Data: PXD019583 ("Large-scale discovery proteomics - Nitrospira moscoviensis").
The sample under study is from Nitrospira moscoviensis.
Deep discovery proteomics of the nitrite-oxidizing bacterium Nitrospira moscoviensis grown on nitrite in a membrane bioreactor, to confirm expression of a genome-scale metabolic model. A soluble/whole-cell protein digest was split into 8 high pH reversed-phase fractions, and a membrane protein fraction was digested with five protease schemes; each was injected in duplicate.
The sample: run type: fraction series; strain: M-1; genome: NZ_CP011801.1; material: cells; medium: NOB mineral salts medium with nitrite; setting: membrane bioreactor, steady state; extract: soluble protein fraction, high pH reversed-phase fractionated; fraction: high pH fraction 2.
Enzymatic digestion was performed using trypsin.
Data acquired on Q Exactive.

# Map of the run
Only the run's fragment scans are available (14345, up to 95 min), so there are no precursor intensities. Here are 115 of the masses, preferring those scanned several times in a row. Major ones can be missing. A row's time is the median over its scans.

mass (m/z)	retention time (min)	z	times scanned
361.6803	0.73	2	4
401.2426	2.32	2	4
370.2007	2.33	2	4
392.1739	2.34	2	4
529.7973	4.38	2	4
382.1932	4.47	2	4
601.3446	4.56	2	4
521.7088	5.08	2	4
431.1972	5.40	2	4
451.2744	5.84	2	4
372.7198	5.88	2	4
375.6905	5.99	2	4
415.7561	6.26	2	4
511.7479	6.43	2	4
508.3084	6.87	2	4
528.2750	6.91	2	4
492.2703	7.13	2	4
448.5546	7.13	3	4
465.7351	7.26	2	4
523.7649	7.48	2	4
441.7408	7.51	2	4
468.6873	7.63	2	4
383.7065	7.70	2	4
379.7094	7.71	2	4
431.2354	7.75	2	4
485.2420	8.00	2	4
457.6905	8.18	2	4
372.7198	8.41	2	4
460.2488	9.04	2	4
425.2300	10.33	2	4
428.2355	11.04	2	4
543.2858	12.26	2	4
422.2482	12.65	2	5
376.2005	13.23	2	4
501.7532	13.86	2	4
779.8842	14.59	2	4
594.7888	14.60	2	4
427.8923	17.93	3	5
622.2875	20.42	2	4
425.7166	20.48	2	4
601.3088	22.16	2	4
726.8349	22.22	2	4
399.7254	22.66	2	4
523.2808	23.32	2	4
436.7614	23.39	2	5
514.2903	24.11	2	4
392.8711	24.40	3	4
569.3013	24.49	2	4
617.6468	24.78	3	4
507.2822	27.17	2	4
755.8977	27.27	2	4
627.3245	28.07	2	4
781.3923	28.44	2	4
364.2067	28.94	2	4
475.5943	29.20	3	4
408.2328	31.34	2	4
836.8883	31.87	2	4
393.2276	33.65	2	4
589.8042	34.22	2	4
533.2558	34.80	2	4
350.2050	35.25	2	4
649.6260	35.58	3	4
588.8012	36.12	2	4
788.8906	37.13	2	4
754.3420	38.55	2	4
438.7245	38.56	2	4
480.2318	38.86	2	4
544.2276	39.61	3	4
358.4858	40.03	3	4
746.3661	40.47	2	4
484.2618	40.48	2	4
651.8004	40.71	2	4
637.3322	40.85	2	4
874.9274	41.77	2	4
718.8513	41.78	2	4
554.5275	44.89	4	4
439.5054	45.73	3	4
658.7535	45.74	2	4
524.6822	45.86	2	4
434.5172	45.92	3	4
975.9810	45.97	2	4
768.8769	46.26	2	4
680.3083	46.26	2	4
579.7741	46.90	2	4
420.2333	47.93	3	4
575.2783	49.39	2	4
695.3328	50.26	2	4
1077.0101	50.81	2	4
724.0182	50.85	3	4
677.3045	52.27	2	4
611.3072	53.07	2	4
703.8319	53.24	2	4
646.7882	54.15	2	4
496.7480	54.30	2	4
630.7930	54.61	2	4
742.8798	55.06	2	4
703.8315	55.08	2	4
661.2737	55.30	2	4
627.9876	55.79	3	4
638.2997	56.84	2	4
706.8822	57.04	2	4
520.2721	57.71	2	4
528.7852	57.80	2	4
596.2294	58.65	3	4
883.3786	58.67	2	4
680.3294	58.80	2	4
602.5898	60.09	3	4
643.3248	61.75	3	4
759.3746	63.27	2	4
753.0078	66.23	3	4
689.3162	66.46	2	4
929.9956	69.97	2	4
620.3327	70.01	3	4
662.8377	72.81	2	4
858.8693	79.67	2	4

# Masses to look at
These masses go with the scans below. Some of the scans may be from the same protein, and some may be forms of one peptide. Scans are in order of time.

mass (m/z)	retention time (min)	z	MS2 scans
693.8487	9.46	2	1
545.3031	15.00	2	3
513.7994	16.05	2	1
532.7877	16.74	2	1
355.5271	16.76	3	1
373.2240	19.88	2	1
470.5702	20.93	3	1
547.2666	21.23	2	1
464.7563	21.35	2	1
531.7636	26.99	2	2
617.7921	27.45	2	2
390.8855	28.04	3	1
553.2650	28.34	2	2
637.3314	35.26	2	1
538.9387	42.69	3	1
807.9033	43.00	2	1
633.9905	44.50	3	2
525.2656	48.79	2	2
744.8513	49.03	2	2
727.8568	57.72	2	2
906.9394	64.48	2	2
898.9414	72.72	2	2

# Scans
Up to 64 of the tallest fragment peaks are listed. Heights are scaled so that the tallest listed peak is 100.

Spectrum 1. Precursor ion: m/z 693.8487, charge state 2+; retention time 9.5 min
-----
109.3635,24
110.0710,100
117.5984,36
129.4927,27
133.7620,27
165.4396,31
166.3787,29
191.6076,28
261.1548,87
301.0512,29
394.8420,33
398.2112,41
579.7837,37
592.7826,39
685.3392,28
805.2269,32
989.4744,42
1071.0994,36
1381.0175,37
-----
Match: IDRDTSTISHGGK (0.60); none of these (0.40)
Protein: Alpha,alpha-trehalose-phosphate synthase (UDP-forming) (NITMOv2_2494, A0A0K2GE99), if the peptide is right
Fragment assignments: 110.0710 immonium H, 261.1548 y(3), 989.4744 b(9), 398.2112 y(4), 685.3392 prec-NH3^2

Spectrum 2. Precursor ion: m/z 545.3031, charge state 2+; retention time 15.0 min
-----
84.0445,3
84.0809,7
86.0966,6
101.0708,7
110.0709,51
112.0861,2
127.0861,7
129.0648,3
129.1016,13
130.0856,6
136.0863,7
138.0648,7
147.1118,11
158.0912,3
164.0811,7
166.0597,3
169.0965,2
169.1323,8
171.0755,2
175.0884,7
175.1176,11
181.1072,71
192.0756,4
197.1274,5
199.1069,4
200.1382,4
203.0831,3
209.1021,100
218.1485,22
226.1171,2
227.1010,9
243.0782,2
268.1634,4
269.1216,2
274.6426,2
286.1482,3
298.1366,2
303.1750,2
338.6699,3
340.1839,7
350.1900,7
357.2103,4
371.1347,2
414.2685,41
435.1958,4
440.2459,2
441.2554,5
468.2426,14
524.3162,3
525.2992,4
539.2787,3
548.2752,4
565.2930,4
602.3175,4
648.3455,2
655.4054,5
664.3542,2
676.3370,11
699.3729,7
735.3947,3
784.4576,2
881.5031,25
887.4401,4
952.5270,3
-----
Match: HAPELQPVAK (0.99)
Protein: Alpha,alpha-trehalose-phosphate synthase (UDP-forming) (NITMOv2_2494, A0A0K2GE99)
Fragment assignments: 209.1021 b(2), 181.1072 a(2), 110.0709 immonium H, 414.2685 y(4), 881.5031 y(8), 218.1485 y(2), 468.2426 PELQ internal, 129.1016 y(1)-H2O, 147.1118 y(1), 676.3370 b(6), 227.1010 PE internal, 169.1323 PV-CO internal, 84.0809 immonium K-NH3, 340.1839 PEL internal, 101.0708 immonium Q, 86.0966 immonium L/I, 130.0856 y(1)-NH3, 441.2554 y(8)^2, 197.1274 PV internal, 655.4054 y(6), 200.1382 y(2)-H2O, 268.1634 PVA internal, 525.2992 y(5)-NH3, 548.2752 b(5), 199.1069 PE-CO internal, 435.1958 b(4), 565.2930 PELQP internal, 84.0445 immonium E-H2O, 338.6699 b(6)^2, 784.4576 y(7), 226.1171 QP internal, 169.0965 AP internal, 274.6426 b(5)^2, 648.3455 a(6), 298.1366 APE internal

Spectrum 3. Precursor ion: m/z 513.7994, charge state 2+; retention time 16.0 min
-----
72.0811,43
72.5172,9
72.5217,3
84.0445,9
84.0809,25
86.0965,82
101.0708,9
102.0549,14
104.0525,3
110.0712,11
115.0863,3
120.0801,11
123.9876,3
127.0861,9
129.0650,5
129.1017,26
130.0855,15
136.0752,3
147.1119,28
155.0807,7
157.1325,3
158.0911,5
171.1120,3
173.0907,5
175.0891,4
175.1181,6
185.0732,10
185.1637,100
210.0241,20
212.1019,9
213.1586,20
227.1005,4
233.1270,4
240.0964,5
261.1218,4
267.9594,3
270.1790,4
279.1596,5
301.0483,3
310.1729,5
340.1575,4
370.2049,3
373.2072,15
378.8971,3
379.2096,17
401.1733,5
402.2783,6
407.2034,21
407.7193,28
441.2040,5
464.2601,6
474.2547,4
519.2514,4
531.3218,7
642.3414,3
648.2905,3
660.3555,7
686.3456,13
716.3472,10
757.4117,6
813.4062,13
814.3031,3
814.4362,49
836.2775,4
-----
Match: VIGPEEVRK (0.99)
Protein: Putative helicase (NITMOv2_3787, A0A0K2GGT4)
Fragment assignments: 185.1637 a(2), 86.0965 immonium L/I, 814.4362 y(7), 72.0811 immonium V, 407.7193 y(7)^2, 147.1119 y(1), 129.1017 y(1)-H2O, 84.0809 immonium K-NH3, 213.1586 b(2), 379.2096 y(6)^2, 130.0855 y(1)-NH3, 102.0549 immonium E, 127.0861 GP-CO internal, 84.0445 immonium E-H2O, 660.3555 y(5), 155.0807 GP internal, 531.3218 y(4), 402.2783 y(3), 464.2601 y(8)^2, 757.4117 y(6), 227.1005 PE internal, 270.1790 b(3), 642.3414 y(5)-H2O, 370.2049 y(6)-H2O^2, 171.1120 IG internal
Probably mixed in: LVPNQTPEK [z=2] - 373.2072 y(3), 474.2547 y(4), 716.3472 y(6), 813.4062 y(7)

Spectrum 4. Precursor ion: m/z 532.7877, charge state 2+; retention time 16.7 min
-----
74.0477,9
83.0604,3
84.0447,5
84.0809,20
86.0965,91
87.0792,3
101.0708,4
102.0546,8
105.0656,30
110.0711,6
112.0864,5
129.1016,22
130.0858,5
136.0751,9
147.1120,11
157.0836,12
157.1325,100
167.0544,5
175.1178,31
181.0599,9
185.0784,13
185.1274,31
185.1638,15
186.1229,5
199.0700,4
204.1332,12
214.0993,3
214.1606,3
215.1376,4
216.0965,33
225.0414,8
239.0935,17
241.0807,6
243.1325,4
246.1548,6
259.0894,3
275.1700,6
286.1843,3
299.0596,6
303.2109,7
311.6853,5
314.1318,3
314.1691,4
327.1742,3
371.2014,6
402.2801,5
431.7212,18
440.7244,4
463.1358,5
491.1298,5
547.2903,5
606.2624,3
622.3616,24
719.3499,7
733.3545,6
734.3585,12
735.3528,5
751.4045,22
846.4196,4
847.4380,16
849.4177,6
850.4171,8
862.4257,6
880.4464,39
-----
Match: AIEEGYVKR (0.99)
Protein: Putative helicase (NITMOv2_3787, A0A0K2GGT4)
Fragment assignments: 157.1325 a(2), 86.0965 immonium L/I, 880.4464 y(7), 175.1178 y(1), 185.1274 b(2), 622.3616 y(5), 751.4045 y(6), 84.0809 immonium K-NH3, 431.7212 y(7)-H2O^2, 136.0751 immonium Y, 102.0546 immonium E, 303.2109 y(2), 241.0807 EE-H2O internal, 84.0447 immonium E-H2O, 112.0864 immonium R-NH3, 402.2801 y(3), 311.6853 y(5)^2, 215.1376 IE-CO internal, 440.7244 y(7)^2, 243.1325 IE internal, 314.1691 b(3), 259.0894 EE internal, 286.1843 y(2)-NH3

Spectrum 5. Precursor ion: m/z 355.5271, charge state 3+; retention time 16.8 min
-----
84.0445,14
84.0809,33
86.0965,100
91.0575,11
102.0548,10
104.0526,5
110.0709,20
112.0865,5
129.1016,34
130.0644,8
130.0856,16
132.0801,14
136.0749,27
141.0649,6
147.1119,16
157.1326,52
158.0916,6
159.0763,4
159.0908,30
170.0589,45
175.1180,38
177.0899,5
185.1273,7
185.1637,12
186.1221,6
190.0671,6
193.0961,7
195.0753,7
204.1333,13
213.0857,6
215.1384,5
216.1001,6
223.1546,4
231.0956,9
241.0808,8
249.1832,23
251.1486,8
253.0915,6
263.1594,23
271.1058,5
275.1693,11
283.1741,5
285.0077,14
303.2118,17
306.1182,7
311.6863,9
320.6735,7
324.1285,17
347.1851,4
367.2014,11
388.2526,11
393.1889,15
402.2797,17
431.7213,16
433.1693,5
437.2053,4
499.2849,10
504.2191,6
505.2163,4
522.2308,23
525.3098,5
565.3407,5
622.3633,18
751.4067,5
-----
The same neutral mass as scan 4, in a different charge state and at about the same time. Shared peaks include that scan's b(2), y(1), y(2), y(3), y(5), y(5)^2 and y(6).
Match: AIEEGYVKR (0.99)
Protein: Putative helicase (NITMOv2_3787, A0A0K2GGT4)
Fragment assignments: 86.0965 immonium L/I, 157.1326 a(2), 175.1180 y(1), 84.0809 immonium K-NH3, 136.0749 immonium Y, 622.3633 y(5), 402.2797 y(3), 303.2118 y(2), 431.7213 y(7)-H2O^2, 84.0445 immonium E-H2O, 367.2014 y(6)-H2O^2, 102.0548 immonium E, 311.6863 y(5)^2, 185.1273 b(2), 158.0916 y(1)-NH3, 112.0865 immonium R-NH3, 283.1741 y(4)^2, 751.4067 y(6), 565.3407 y(4)

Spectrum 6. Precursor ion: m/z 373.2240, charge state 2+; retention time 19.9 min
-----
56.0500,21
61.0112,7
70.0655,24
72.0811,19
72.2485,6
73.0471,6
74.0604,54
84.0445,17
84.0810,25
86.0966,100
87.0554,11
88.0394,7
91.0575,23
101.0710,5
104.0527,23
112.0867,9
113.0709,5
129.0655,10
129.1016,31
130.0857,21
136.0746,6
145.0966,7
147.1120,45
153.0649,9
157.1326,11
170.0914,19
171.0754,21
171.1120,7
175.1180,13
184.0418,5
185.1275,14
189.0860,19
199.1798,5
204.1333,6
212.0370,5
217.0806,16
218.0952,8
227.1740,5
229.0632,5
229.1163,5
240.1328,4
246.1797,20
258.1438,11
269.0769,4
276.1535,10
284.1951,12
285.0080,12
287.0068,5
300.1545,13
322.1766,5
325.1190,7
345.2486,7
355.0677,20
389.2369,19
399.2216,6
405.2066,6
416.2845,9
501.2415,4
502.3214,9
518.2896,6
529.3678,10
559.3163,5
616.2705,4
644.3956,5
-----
Match: TDLAVVK (0.99)
Protein: Putative periplasmic serine endoprotease DegP-like (NITMOv2_0222, A0A0K2G6R1)
Fragment assignments: 86.0966 immonium L/I, 74.0604 a(1), 147.1120 y(1), 129.1016 y(1)-H2O, 84.0810 immonium K-NH3, 130.0857 y(1)-NH3, 246.1797 y(2), 72.0811 immonium V, 189.0860 a(2), 217.0806 b(2), 300.1545 DLA internal, 284.1951 LAV internal, 529.3678 y(5), 416.2845 y(4), 88.0394 immonium D, 345.2486 y(3), 399.2216 DLAV internal, 644.3956 y(6)

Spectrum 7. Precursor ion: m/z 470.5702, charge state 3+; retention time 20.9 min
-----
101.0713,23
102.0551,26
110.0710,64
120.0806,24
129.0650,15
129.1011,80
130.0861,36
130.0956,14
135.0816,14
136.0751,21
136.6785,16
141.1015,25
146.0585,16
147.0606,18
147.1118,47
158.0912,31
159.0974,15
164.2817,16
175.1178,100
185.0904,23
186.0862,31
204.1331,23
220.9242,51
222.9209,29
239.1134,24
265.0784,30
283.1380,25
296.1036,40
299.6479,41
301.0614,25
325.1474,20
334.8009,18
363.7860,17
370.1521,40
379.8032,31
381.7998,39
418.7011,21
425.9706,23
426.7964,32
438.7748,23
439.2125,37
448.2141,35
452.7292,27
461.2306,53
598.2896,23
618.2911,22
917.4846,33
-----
Match: unknown

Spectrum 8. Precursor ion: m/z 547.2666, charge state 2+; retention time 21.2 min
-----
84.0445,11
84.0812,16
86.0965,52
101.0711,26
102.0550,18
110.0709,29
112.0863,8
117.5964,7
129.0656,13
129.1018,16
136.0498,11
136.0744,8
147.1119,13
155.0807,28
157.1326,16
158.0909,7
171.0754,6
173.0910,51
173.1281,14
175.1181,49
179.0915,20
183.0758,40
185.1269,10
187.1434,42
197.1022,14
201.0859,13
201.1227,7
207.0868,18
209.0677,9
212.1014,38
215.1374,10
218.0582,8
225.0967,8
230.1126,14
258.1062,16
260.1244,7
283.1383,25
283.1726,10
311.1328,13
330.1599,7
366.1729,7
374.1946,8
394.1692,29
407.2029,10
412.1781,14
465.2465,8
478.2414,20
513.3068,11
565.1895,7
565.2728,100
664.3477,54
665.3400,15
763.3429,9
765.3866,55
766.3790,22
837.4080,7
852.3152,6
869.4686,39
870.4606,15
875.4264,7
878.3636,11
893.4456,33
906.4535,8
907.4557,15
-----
Match: EAGATVSATMR (0.99)
Protein: Tetratricopeptide repeat protein (NITMOv2_0142, A0A0K2G7J6)
Fragment assignments: 565.2728 y(5), 765.3866 y(7), 173.0910 a(2), 175.1181 y(1), 183.0758 b(2)-H2O, 893.4456 y(9), 101.0711 AG-CO internal, 283.1383 y(5)^2, 478.2414 y(4), 102.0550 a(1), 258.1062 b(3), 230.1126 a(3), 173.1281 TV-CO internal, 412.1781 b(5)-H2O, 201.0859 b(2), 129.0656 AG internal, 311.1328 b(4)-H2O, 84.0445 immonium E-H2O, 407.2029 y(3), 374.1946 y(7)-H2O^2, 112.0863 immonium R-NH3, 875.4264 y(9)-H2O, 201.1227 TV internal, 158.0909 y(1)-NH3, 260.1244 SAT internal

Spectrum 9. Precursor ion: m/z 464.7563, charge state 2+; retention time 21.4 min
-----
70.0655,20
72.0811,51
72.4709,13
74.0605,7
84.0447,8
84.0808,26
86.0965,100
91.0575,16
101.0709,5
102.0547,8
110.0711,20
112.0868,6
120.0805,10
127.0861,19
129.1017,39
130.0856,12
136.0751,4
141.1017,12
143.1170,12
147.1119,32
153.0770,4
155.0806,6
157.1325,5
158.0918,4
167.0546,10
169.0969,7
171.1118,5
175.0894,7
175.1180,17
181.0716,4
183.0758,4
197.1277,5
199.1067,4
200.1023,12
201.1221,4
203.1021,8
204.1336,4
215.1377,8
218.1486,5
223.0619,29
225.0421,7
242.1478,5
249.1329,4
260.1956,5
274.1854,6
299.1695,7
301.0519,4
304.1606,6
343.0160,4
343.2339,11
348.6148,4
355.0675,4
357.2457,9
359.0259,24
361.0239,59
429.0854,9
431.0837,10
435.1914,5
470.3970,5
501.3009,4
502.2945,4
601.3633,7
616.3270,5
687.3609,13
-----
Match: AGLADGTPVK (0.99)
Protein: Putative Membrane-fusion protein of multidrug efflux transporter (NITMOv2_2502, A0A0K2GD92)
Fragment assignments: 86.0965 immonium L/I, 72.0811 immonium V, 129.1017 y(1)-H2O, 147.1119 y(1), 84.0808 immonium K-NH3, 70.0655 immonium P, 687.3609 y(7), 130.0856 y(1)-NH3, 343.2339 y(3), 74.0605 immonium T, 616.3270 y(6), 101.0709 a(2), 242.1478 b(3), 501.3009 y(5)

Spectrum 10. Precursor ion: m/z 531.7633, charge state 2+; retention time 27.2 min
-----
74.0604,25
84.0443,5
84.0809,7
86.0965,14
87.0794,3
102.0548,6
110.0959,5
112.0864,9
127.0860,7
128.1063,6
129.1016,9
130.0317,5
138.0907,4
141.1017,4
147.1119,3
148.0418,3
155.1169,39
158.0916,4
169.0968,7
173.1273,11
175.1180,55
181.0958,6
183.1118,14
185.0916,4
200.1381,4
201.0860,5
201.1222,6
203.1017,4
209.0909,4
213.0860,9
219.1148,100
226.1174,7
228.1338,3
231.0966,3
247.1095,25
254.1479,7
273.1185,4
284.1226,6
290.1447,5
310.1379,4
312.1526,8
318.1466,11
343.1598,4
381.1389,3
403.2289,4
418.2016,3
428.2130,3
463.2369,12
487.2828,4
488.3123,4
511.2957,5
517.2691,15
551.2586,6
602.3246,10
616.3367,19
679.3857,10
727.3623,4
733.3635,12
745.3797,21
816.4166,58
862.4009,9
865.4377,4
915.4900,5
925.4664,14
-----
Match: M[Oxidation]VAEVNIDR (0.99)
Protein: Pyruvate:ferredoxin oxidoreductase epsilon subunit (porE, A0A0K2G8E5)
Fragment assignments: 219.1148 a(2), 816.4166 y(7), 175.1180 y(1), 247.1095 b(2), 745.3797 y(6), 616.3367 y(5), 517.2691 y(4), 86.0965 immonium L/I, 183.1118 b(2)-CH4SO, 318.1466 b(3), 112.0864 immonium R-NH3, 254.1479 b(3)-CH4SO, 102.0548 immonium E, 84.0443 immonium E-H2O, 290.1447 y(2), 201.0860 AE internal, 915.4900 y(8), 158.0916 y(1)-NH3, 273.1185 y(2)-NH3, 403.2289 y(3), 200.1381 NI-CO internal, 727.3623 y(6)-H2O, 343.1598 EVN internal, 228.1338 NI internal

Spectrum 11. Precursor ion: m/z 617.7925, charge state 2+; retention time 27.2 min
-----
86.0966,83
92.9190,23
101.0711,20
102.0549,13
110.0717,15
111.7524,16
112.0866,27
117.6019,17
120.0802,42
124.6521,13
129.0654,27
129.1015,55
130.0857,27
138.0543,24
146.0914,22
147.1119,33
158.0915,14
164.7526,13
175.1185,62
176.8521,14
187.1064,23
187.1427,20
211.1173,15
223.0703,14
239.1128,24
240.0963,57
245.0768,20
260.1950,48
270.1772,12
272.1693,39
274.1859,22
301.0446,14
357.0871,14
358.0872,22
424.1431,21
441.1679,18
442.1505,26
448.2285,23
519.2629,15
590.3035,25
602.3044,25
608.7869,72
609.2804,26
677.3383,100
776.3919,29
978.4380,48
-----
Match: QQSDVSAAMAAR (0.90)
Protein: Tetratricopeptide repeat protein (NITMOv2_0142, A0A0K2G7J6)
Fragment assignments: 677.3383 y(7), 608.7869 prec-H2O^2, 175.1185 y(1), 240.0963 b(2)-NH3, 776.3919 y(8), 112.0866 immonium R-NH3, 609.2804 prec-NH3^2, 442.1505 b(4)-NH3, 590.3035 y(6), 239.1128 b(2)-H2O, 448.2285 y(4), 101.0711 a(1), 441.1679 b(4)-H2O, 519.2629 y(5), 158.0915 y(1)-NH3

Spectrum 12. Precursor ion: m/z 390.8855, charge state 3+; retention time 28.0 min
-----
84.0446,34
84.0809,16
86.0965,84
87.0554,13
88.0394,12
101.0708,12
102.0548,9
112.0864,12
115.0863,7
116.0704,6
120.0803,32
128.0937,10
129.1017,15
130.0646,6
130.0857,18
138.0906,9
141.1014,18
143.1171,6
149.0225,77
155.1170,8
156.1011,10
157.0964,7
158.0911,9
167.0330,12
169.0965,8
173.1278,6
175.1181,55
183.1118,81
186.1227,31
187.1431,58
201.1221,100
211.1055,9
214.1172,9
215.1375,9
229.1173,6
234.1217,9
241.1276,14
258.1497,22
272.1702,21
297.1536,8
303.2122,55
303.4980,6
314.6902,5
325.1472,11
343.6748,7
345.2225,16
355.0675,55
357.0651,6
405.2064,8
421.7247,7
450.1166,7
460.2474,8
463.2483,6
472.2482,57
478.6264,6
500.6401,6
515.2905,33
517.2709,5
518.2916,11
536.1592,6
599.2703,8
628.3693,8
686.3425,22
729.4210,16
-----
Match: EVNVTLPDKR (0.99)
Protein: Putative periplasmic serine endoprotease DegP-like (NITMOv2_0222, A0A0K2G6R1)
Fragment assignments: 201.1221 a(2), 86.0965 immonium L/I, 175.1181 y(1), 303.2122 y(2), 84.0446 immonium E-H2O, 515.2905 y(4), 258.1497 y(4)^2, 84.0809 immonium K-NH3, 729.4210 y(6), 87.0554 immonium N, 112.0864 immonium R-NH3, 88.0394 immonium D, 325.1472 b(3)-H2O, 102.0548 a(1), 158.0911 y(1)-NH3, 211.1055 b(2)-H2O, 628.3693 y(5), 229.1173 b(2), 314.6902 y(5)^2

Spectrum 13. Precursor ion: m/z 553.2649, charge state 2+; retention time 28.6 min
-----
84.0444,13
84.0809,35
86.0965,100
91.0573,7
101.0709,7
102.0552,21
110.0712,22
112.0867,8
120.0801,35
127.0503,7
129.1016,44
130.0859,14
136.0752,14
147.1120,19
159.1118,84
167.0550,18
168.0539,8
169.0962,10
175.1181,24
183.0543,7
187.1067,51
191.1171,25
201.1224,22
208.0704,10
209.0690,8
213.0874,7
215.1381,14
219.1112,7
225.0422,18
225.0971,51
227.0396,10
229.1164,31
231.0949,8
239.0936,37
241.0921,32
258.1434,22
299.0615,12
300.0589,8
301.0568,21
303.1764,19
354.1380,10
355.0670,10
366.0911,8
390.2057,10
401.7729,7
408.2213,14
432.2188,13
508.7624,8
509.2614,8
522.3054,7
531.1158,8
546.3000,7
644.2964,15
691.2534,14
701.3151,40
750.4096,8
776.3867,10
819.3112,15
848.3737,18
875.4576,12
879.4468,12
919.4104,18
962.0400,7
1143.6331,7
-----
Match: SVAFGPDEQR (0.99)
Protein: Putative (Glutamate-ammonia-ligase) adenylyltransferase, subunit A (Modular protein) (NITMOv2_1289, A0A0K2GAU2)
Fragment assignments: 159.1118 a(2), 187.1067 b(2), 701.3151 y(6), 120.0801 immonium F, 175.1181 y(1), 258.1434 b(3), 102.0552 immonium E, 303.1764 y(2), 644.2964 y(5), 432.2188 y(3), 84.0444 immonium E-H2O, 169.0962 b(2)-H2O, 112.0867 immonium R-NH3, 101.0709 immonium Q

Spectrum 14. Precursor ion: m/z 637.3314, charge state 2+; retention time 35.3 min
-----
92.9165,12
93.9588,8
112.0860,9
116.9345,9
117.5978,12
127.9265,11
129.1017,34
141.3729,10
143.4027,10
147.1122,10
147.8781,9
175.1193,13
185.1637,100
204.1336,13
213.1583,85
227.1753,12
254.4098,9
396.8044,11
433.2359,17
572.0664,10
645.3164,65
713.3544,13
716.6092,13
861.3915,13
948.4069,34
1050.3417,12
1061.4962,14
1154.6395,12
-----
Match: VLLSTDPDASAGK (0.99)
Protein: Putative alpha-glucosidase (aglA, A0A0K2GHC2)
Fragment assignments: 185.1637 a(2), 213.1583 b(2), 645.3164 y(7), 129.1017 y(1)-H2O, 433.2359 y(5), 1061.4962 y(11), 861.3915 y(9), 204.1336 y(2), 227.1753 LL internal, 147.1122 y(1)

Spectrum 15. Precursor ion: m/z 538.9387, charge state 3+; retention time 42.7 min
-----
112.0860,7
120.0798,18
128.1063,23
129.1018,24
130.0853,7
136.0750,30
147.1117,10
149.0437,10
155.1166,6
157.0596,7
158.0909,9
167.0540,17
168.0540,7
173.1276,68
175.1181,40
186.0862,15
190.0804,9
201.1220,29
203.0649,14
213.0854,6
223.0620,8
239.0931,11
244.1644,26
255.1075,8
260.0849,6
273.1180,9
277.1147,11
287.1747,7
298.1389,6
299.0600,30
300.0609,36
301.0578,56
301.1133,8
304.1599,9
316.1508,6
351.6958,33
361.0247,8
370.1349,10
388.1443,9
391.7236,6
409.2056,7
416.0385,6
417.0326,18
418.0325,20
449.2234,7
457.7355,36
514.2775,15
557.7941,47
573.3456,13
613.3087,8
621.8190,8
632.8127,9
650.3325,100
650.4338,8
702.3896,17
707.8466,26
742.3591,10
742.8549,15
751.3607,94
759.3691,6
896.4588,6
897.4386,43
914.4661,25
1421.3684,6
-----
Match: ISDGQSLPDELRER (0.99)
Protein: Putative periplasmic serine endoprotease DegP-like (NITMOv2_0222, A0A0K2G6R1)
Fragment assignments: 650.3325 y(11)^2, 751.3607 y(13)^2, 173.1276 a(2), 557.7941 y(9)^2, 897.4386 y(7)-NH3, 175.1181 y(1), 457.7355 y(7)^2, 351.6958 y(5)^2, 201.1220 b(2), 707.8466 y(12)^2, 914.4661 y(7), 702.3896 y(5), 186.0862 GQ internal, 514.2775 y(8)^2, 742.8549 y(13)-NH3^2, 203.0649 SD internal, 573.3456 y(4), 742.3591 y(13)-H2O^2, 304.1599 y(2), 273.1180 GQS internal, 388.1443 SDGQ internal, 158.0909 y(1)-NH3, 613.3087 y(10)-NH3^2, 621.8190 y(10)^2, 255.1075 GQS-H2O internal, 301.1133 DGQ internal, 409.2056 y(6)^2, 287.1747 y(4)^2, 449.2234 y(7)-NH3^2, 112.0860 immonium R-NH3, 298.1389 b(3)-H2O, 896.4588 y(7)-H2O, 316.1508 b(3), 260.0849 SDG internal, 213.0854 PD internal

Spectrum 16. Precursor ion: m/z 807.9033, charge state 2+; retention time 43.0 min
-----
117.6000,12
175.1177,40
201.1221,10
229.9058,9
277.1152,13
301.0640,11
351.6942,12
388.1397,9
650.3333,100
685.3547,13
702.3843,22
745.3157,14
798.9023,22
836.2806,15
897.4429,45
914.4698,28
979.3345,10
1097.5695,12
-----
The same neutral mass as scan 15, at another charge and at about the same time. The peaks in common include that scan's b(2), y(1), y(5), y(7) and y(11)^2.
Match: ISDGQSLPDELRER (0.90)
Protein: Putative periplasmic serine endoprotease DegP-like (NITMOv2_0222, A0A0K2G6R1)
Fragment assignments: 650.3333 y(11)^2, 897.4429 y(7)-NH3, 175.1177 y(1), 914.4698 y(7), 702.3843 y(5), 798.9023 prec-H2O^2, 685.3547 y(5)-NH3, 201.1221 b(2)

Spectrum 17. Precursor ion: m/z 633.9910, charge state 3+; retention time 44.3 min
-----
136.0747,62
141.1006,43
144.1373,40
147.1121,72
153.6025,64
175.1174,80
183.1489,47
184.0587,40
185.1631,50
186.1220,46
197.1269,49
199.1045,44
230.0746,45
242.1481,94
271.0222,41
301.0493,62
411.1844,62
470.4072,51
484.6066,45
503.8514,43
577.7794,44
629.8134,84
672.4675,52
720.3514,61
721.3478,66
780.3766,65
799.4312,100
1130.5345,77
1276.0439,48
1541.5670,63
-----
Match: GALVSDVKEDSPADQAGLK (0.90)
Protein: Putative periplasmic serine endoprotease DegP-like (NITMOv2_0222, A0A0K2G6R1)
Fragment assignments: 799.4312 y(8), 242.1481 b(3), 629.8134 y(12)^2, 1130.5345 y(11), 147.1121 y(1), 780.3766 y(15)^2

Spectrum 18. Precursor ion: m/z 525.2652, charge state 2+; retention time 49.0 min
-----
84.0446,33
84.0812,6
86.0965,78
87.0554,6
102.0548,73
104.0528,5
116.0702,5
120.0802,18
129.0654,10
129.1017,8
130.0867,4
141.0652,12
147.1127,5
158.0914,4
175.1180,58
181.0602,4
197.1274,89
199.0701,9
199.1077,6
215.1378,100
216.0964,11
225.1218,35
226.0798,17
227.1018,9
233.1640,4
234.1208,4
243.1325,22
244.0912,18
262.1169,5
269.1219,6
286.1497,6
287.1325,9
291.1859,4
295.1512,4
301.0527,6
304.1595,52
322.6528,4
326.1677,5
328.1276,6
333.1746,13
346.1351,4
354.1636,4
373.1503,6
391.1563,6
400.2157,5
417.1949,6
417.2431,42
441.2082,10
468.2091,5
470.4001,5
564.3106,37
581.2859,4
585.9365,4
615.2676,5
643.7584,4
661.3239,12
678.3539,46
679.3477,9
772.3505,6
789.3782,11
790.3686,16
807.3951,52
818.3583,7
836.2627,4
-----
Match: ELENFIER (0.99)
Protein: Sigma-54 dependent transcriptional regulator (NITMOv2_0015, A0A0K2G6I8)
Fragment assignments: 215.1378 a(2), 86.0965 immonium L/I, 102.0548 a(1), 175.1180 y(1), 807.3951 y(6), 304.1595 y(2), 678.3539 y(5), 417.2431 y(3), 564.3106 y(4), 225.1218 b(2)-H2O, 84.0446 immonium E-H2O, 243.1325 b(2), 244.0912 EN internal, 120.0802 immonium F, 226.0798 EN-H2O internal, 790.3686 y(6)-NH3, 661.3239 y(5)-NH3, 216.0964 EN-CO internal, 789.3782 y(6)-H2O, 287.1325 y(2)-NH3, 373.1503 ENF-H2O internal, 87.0554 immonium N, 391.1563 ENF internal, 286.1497 y(2)-H2O, 262.1169 NF internal, 468.2091 b(4)-H2O, 615.2676 b(5)-H2O, 400.2157 y(3)-NH3, 158.0914 y(1)-NH3, 234.1208 NF-CO internal, 354.1636 b(3)-H2O

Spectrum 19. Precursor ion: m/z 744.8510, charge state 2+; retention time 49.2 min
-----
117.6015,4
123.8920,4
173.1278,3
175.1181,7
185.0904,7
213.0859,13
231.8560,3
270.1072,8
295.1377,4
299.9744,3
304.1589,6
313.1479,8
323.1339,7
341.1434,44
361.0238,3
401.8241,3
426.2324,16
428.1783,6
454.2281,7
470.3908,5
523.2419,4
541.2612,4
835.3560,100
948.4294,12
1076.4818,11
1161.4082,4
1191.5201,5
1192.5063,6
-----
Match: LSPDGAIPSSMEER (0.90)
Protein: Putative Esterase, beta-lactamase family (NITMOv2_0634, A0A0K2G814)
Fragment assignments: 835.3560 y(7), 341.1434 PDGA internal, 213.0859 PD internal, 948.4294 y(8), 1076.4818 y(10), 270.1072 PDG internal, 454.2281 PDGAI internal, 175.1181 y(1), 185.0904 SP internal, 304.1589 y(2), 1191.5201 y(11), 541.2612 b(6), 523.2419 b(6)-H2O, 173.1278 a(2)

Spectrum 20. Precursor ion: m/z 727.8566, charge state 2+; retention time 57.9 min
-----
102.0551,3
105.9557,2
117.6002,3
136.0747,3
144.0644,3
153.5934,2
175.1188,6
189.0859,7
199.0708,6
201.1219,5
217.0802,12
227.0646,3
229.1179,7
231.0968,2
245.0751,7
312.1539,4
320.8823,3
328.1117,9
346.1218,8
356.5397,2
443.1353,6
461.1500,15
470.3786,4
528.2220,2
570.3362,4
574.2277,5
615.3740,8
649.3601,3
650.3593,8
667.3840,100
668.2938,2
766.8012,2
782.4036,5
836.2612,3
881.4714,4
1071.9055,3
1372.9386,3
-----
Match: DTEDLVDPPGGLAR (0.99)
Protein: Tetratricopeptide repeat protein (NITMOv2_0142, A0A0K2G7J6)
Fragment assignments: 667.3840 y(7), 461.1500 b(4), 217.0802 b(2), 328.1117 b(3)-H2O, 650.3593 y(7)-NH3, 346.1218 b(3), 245.0751 ED internal, 189.0859 a(2), 229.1179 DL internal, 175.1188 y(1), 199.0708 b(2)-H2O, 443.1353 b(4)-H2O, 782.4036 y(8), 201.1219 DL-CO internal, 574.2277 b(5), 881.4714 y(9), 570.3362 y(6), 312.1539 VDP internal, 227.0646 ED-H2O internal, 102.0551 immonium E, 231.0968 TE internal

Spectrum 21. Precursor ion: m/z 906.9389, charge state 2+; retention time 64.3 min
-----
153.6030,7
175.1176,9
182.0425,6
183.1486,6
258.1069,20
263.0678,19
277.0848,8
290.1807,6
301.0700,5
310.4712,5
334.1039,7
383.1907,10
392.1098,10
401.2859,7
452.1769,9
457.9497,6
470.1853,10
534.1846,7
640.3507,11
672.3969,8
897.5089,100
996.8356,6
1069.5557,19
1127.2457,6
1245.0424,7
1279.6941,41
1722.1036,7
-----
Match: AADM[Oxidation]EPIGDPQAAELLR (0.90)
Protein: Putative helicase (NITMOv2_3787, A0A0K2GGT4)
Fragment assignments: 897.5089 y(8), 1279.6941 y(12), 258.1069 b(3), 263.0678 DM[Oxidation] internal, 1069.5557 y(10), 640.3507 y(12)^2, 392.1098 DM[Oxidation]E internal, 383.1907 PIGD internal, 470.1853 b(5)-CH4SO, 175.1176 y(1), 277.0848 M[Oxidation]E internal, 672.3969 y(6), 334.1039 ADM[Oxidation] internal, 401.2859 y(3), 534.1846 b(5)

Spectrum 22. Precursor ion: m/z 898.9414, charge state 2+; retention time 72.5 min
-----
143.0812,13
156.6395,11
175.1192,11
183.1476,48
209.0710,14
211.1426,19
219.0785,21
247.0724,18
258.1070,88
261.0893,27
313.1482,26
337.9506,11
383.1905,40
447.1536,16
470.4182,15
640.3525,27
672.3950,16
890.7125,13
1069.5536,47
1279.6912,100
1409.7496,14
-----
Against scan 21, the neutral mass is about 15.99 Da lighter. The peaks in common include that scan's b(3), y(1), y(6), y(10), y(12) and y(12)^2.
Match: AADMEPIGDPQAAELLR (0.90)
Protein: Putative helicase (NITMOv2_3787, A0A0K2GGT4)
Fragment assignments: 1279.6912 y(12), 258.1070 b(3), 183.1476 PI-CO internal, 1069.5536 y(10), 383.1905 PIGD internal, 640.3525 y(12)^2, 261.0893 ME internal, 219.0785 DM-CO internal, 211.1426 PI internal, 247.0724 DM internal, 447.1536 ADME internal, 672.3950 y(6), 143.0812 b(2), 175.1192 y(1)

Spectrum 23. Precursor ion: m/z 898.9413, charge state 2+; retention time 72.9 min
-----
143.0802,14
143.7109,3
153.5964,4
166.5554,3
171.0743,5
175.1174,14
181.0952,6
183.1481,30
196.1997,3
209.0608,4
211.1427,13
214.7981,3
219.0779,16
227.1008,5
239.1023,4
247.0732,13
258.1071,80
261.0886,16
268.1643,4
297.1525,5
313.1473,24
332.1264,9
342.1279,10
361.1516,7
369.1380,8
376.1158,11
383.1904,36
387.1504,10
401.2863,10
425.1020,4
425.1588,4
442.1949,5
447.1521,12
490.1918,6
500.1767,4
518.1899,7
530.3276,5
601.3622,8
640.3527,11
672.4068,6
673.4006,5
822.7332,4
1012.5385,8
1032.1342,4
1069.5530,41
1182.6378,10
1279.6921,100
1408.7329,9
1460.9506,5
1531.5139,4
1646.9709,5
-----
Same precursor as scan 22 and at about the same time. Shared peaks include scan 22's b(2), b(3), y(1), y(6), y(10), y(12) and y(12)^2.
Match: AADMEPIGDPQAAELLR (0.99)
Protein: Putative helicase (NITMOv2_3787, A0A0K2GGT4)
Fragment assignments: 1279.6921 y(12), 258.1071 b(3), 1069.5530 y(10), 383.1904 PIGD internal, 183.1481 PI-CO internal, 219.0779 DM-CO internal, 261.0886 ME internal, 143.0802 b(2), 175.1174 y(1), 247.0732 DM internal, 211.1427 PI internal, 447.1521 ADME internal, 640.3527 y(12)^2, 376.1158 DME internal, 1182.6378 y(11), 401.2863 y(3), 1408.7329 y(13), 601.3622 y(5), 1012.5385 y(9), 518.1899 b(5), 672.4068 y(6), 490.1918 a(5), 297.1525 PQA internal, 227.1008 EP internal, 530.3276 y(4), 268.1643 PIG internal, 500.1767 b(5)-H2O

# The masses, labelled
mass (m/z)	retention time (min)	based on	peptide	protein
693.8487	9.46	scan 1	IDRDTSTISHGGK (uncertain)	Alpha,alpha-trehalose-phosphate synthase (UDP-forming) (A0A0K2GE99), if the peptide is right
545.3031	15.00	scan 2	HAPELQPVAK	Alpha,alpha-trehalose-phosphate synthase (UDP-forming) (A0A0K2GE99)
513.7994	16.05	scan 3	VIGPEEVRK	Putative helicase (A0A0K2GGT4)
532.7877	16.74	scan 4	AIEEGYVKR	Putative helicase (A0A0K2GGT4)
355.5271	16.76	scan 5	AIEEGYVKR	Putative helicase (A0A0K2GGT4)
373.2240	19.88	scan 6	TDLAVVK	Putative periplasmic serine endoprotease DegP-like (A0A0K2G6R1)
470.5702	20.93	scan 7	unknown	-
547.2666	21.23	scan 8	EAGATVSATMR	Tetratricopeptide repeat protein (A0A0K2G7J6)
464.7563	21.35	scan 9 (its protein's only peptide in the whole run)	AGLADGTPVK	Putative Membrane-fusion protein of multidrug efflux transporter (A0A0K2GD92) (rests on one peptide)
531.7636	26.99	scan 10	M[Oxidation]VAEVNIDR	porE
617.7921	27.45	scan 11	QQSDVSAAMAAR	Tetratricopeptide repeat protein (A0A0K2G7J6)
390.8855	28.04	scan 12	EVNVTLPDKR	Putative periplasmic serine endoprotease DegP-like (A0A0K2G6R1)
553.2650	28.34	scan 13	SVAFGPDEQR	Putative (Glutamate-ammonia-ligase) adenylyltransferase, subunit A (Modular protein) (A0A0K2GAU2)
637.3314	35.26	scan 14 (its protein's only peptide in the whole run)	VLLSTDPDASAGK	aglA (rests on one peptide)
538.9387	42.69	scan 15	ISDGQSLPDELRER	Putative periplasmic serine endoprotease DegP-like (A0A0K2G6R1)
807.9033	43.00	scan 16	ISDGQSLPDELRER	Putative periplasmic serine endoprotease DegP-like (A0A0K2G6R1)
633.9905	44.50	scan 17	GALVSDVKEDSPADQAGLK	Putative periplasmic serine endoprotease DegP-like (A0A0K2G6R1)
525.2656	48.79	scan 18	ELENFIER	Sigma-54 dependent transcriptional regulator (A0A0K2G6I8)
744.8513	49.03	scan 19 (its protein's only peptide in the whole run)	LSPDGAIPSSMEER	Putative Esterase, beta-lactamase family (A0A0K2G814) (rests on one peptide)
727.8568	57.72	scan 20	DTEDLVDPPGGLAR	Tetratricopeptide repeat protein (A0A0K2G7J6)
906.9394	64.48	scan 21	AADM[Oxidation]EPIGDPQAAELLR	Putative helicase (A0A0K2GGT4)
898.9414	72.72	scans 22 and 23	AADMEPIGDPQAAELLR	Putative helicase (A0A0K2GGT4)

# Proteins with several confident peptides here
- Scans 3, 4, 5, 21, 22 and 23: 3 peptides of Putative helicase (NITMOv2_3787, A0A0K2GGT4). These scans cover residues 204-212, 235-243 and 458-474 of its 593 residues.
- Scans 6, 12, 15, 16 and 17: 4 peptides of Putative periplasmic serine endoprotease DegP-like (NITMOv2_0222, A0A0K2G6R1). These scans cover residues 73-86, 139-148, 161-167 and 313-331 of its 492 residues.
- Scans 8, 11 and 20: 3 peptides of Tetratricopeptide repeat protein (NITMOv2_0142, A0A0K2G7J6). These scans cover residues 25-35, 107-120 and 132-143 of its 177 residues.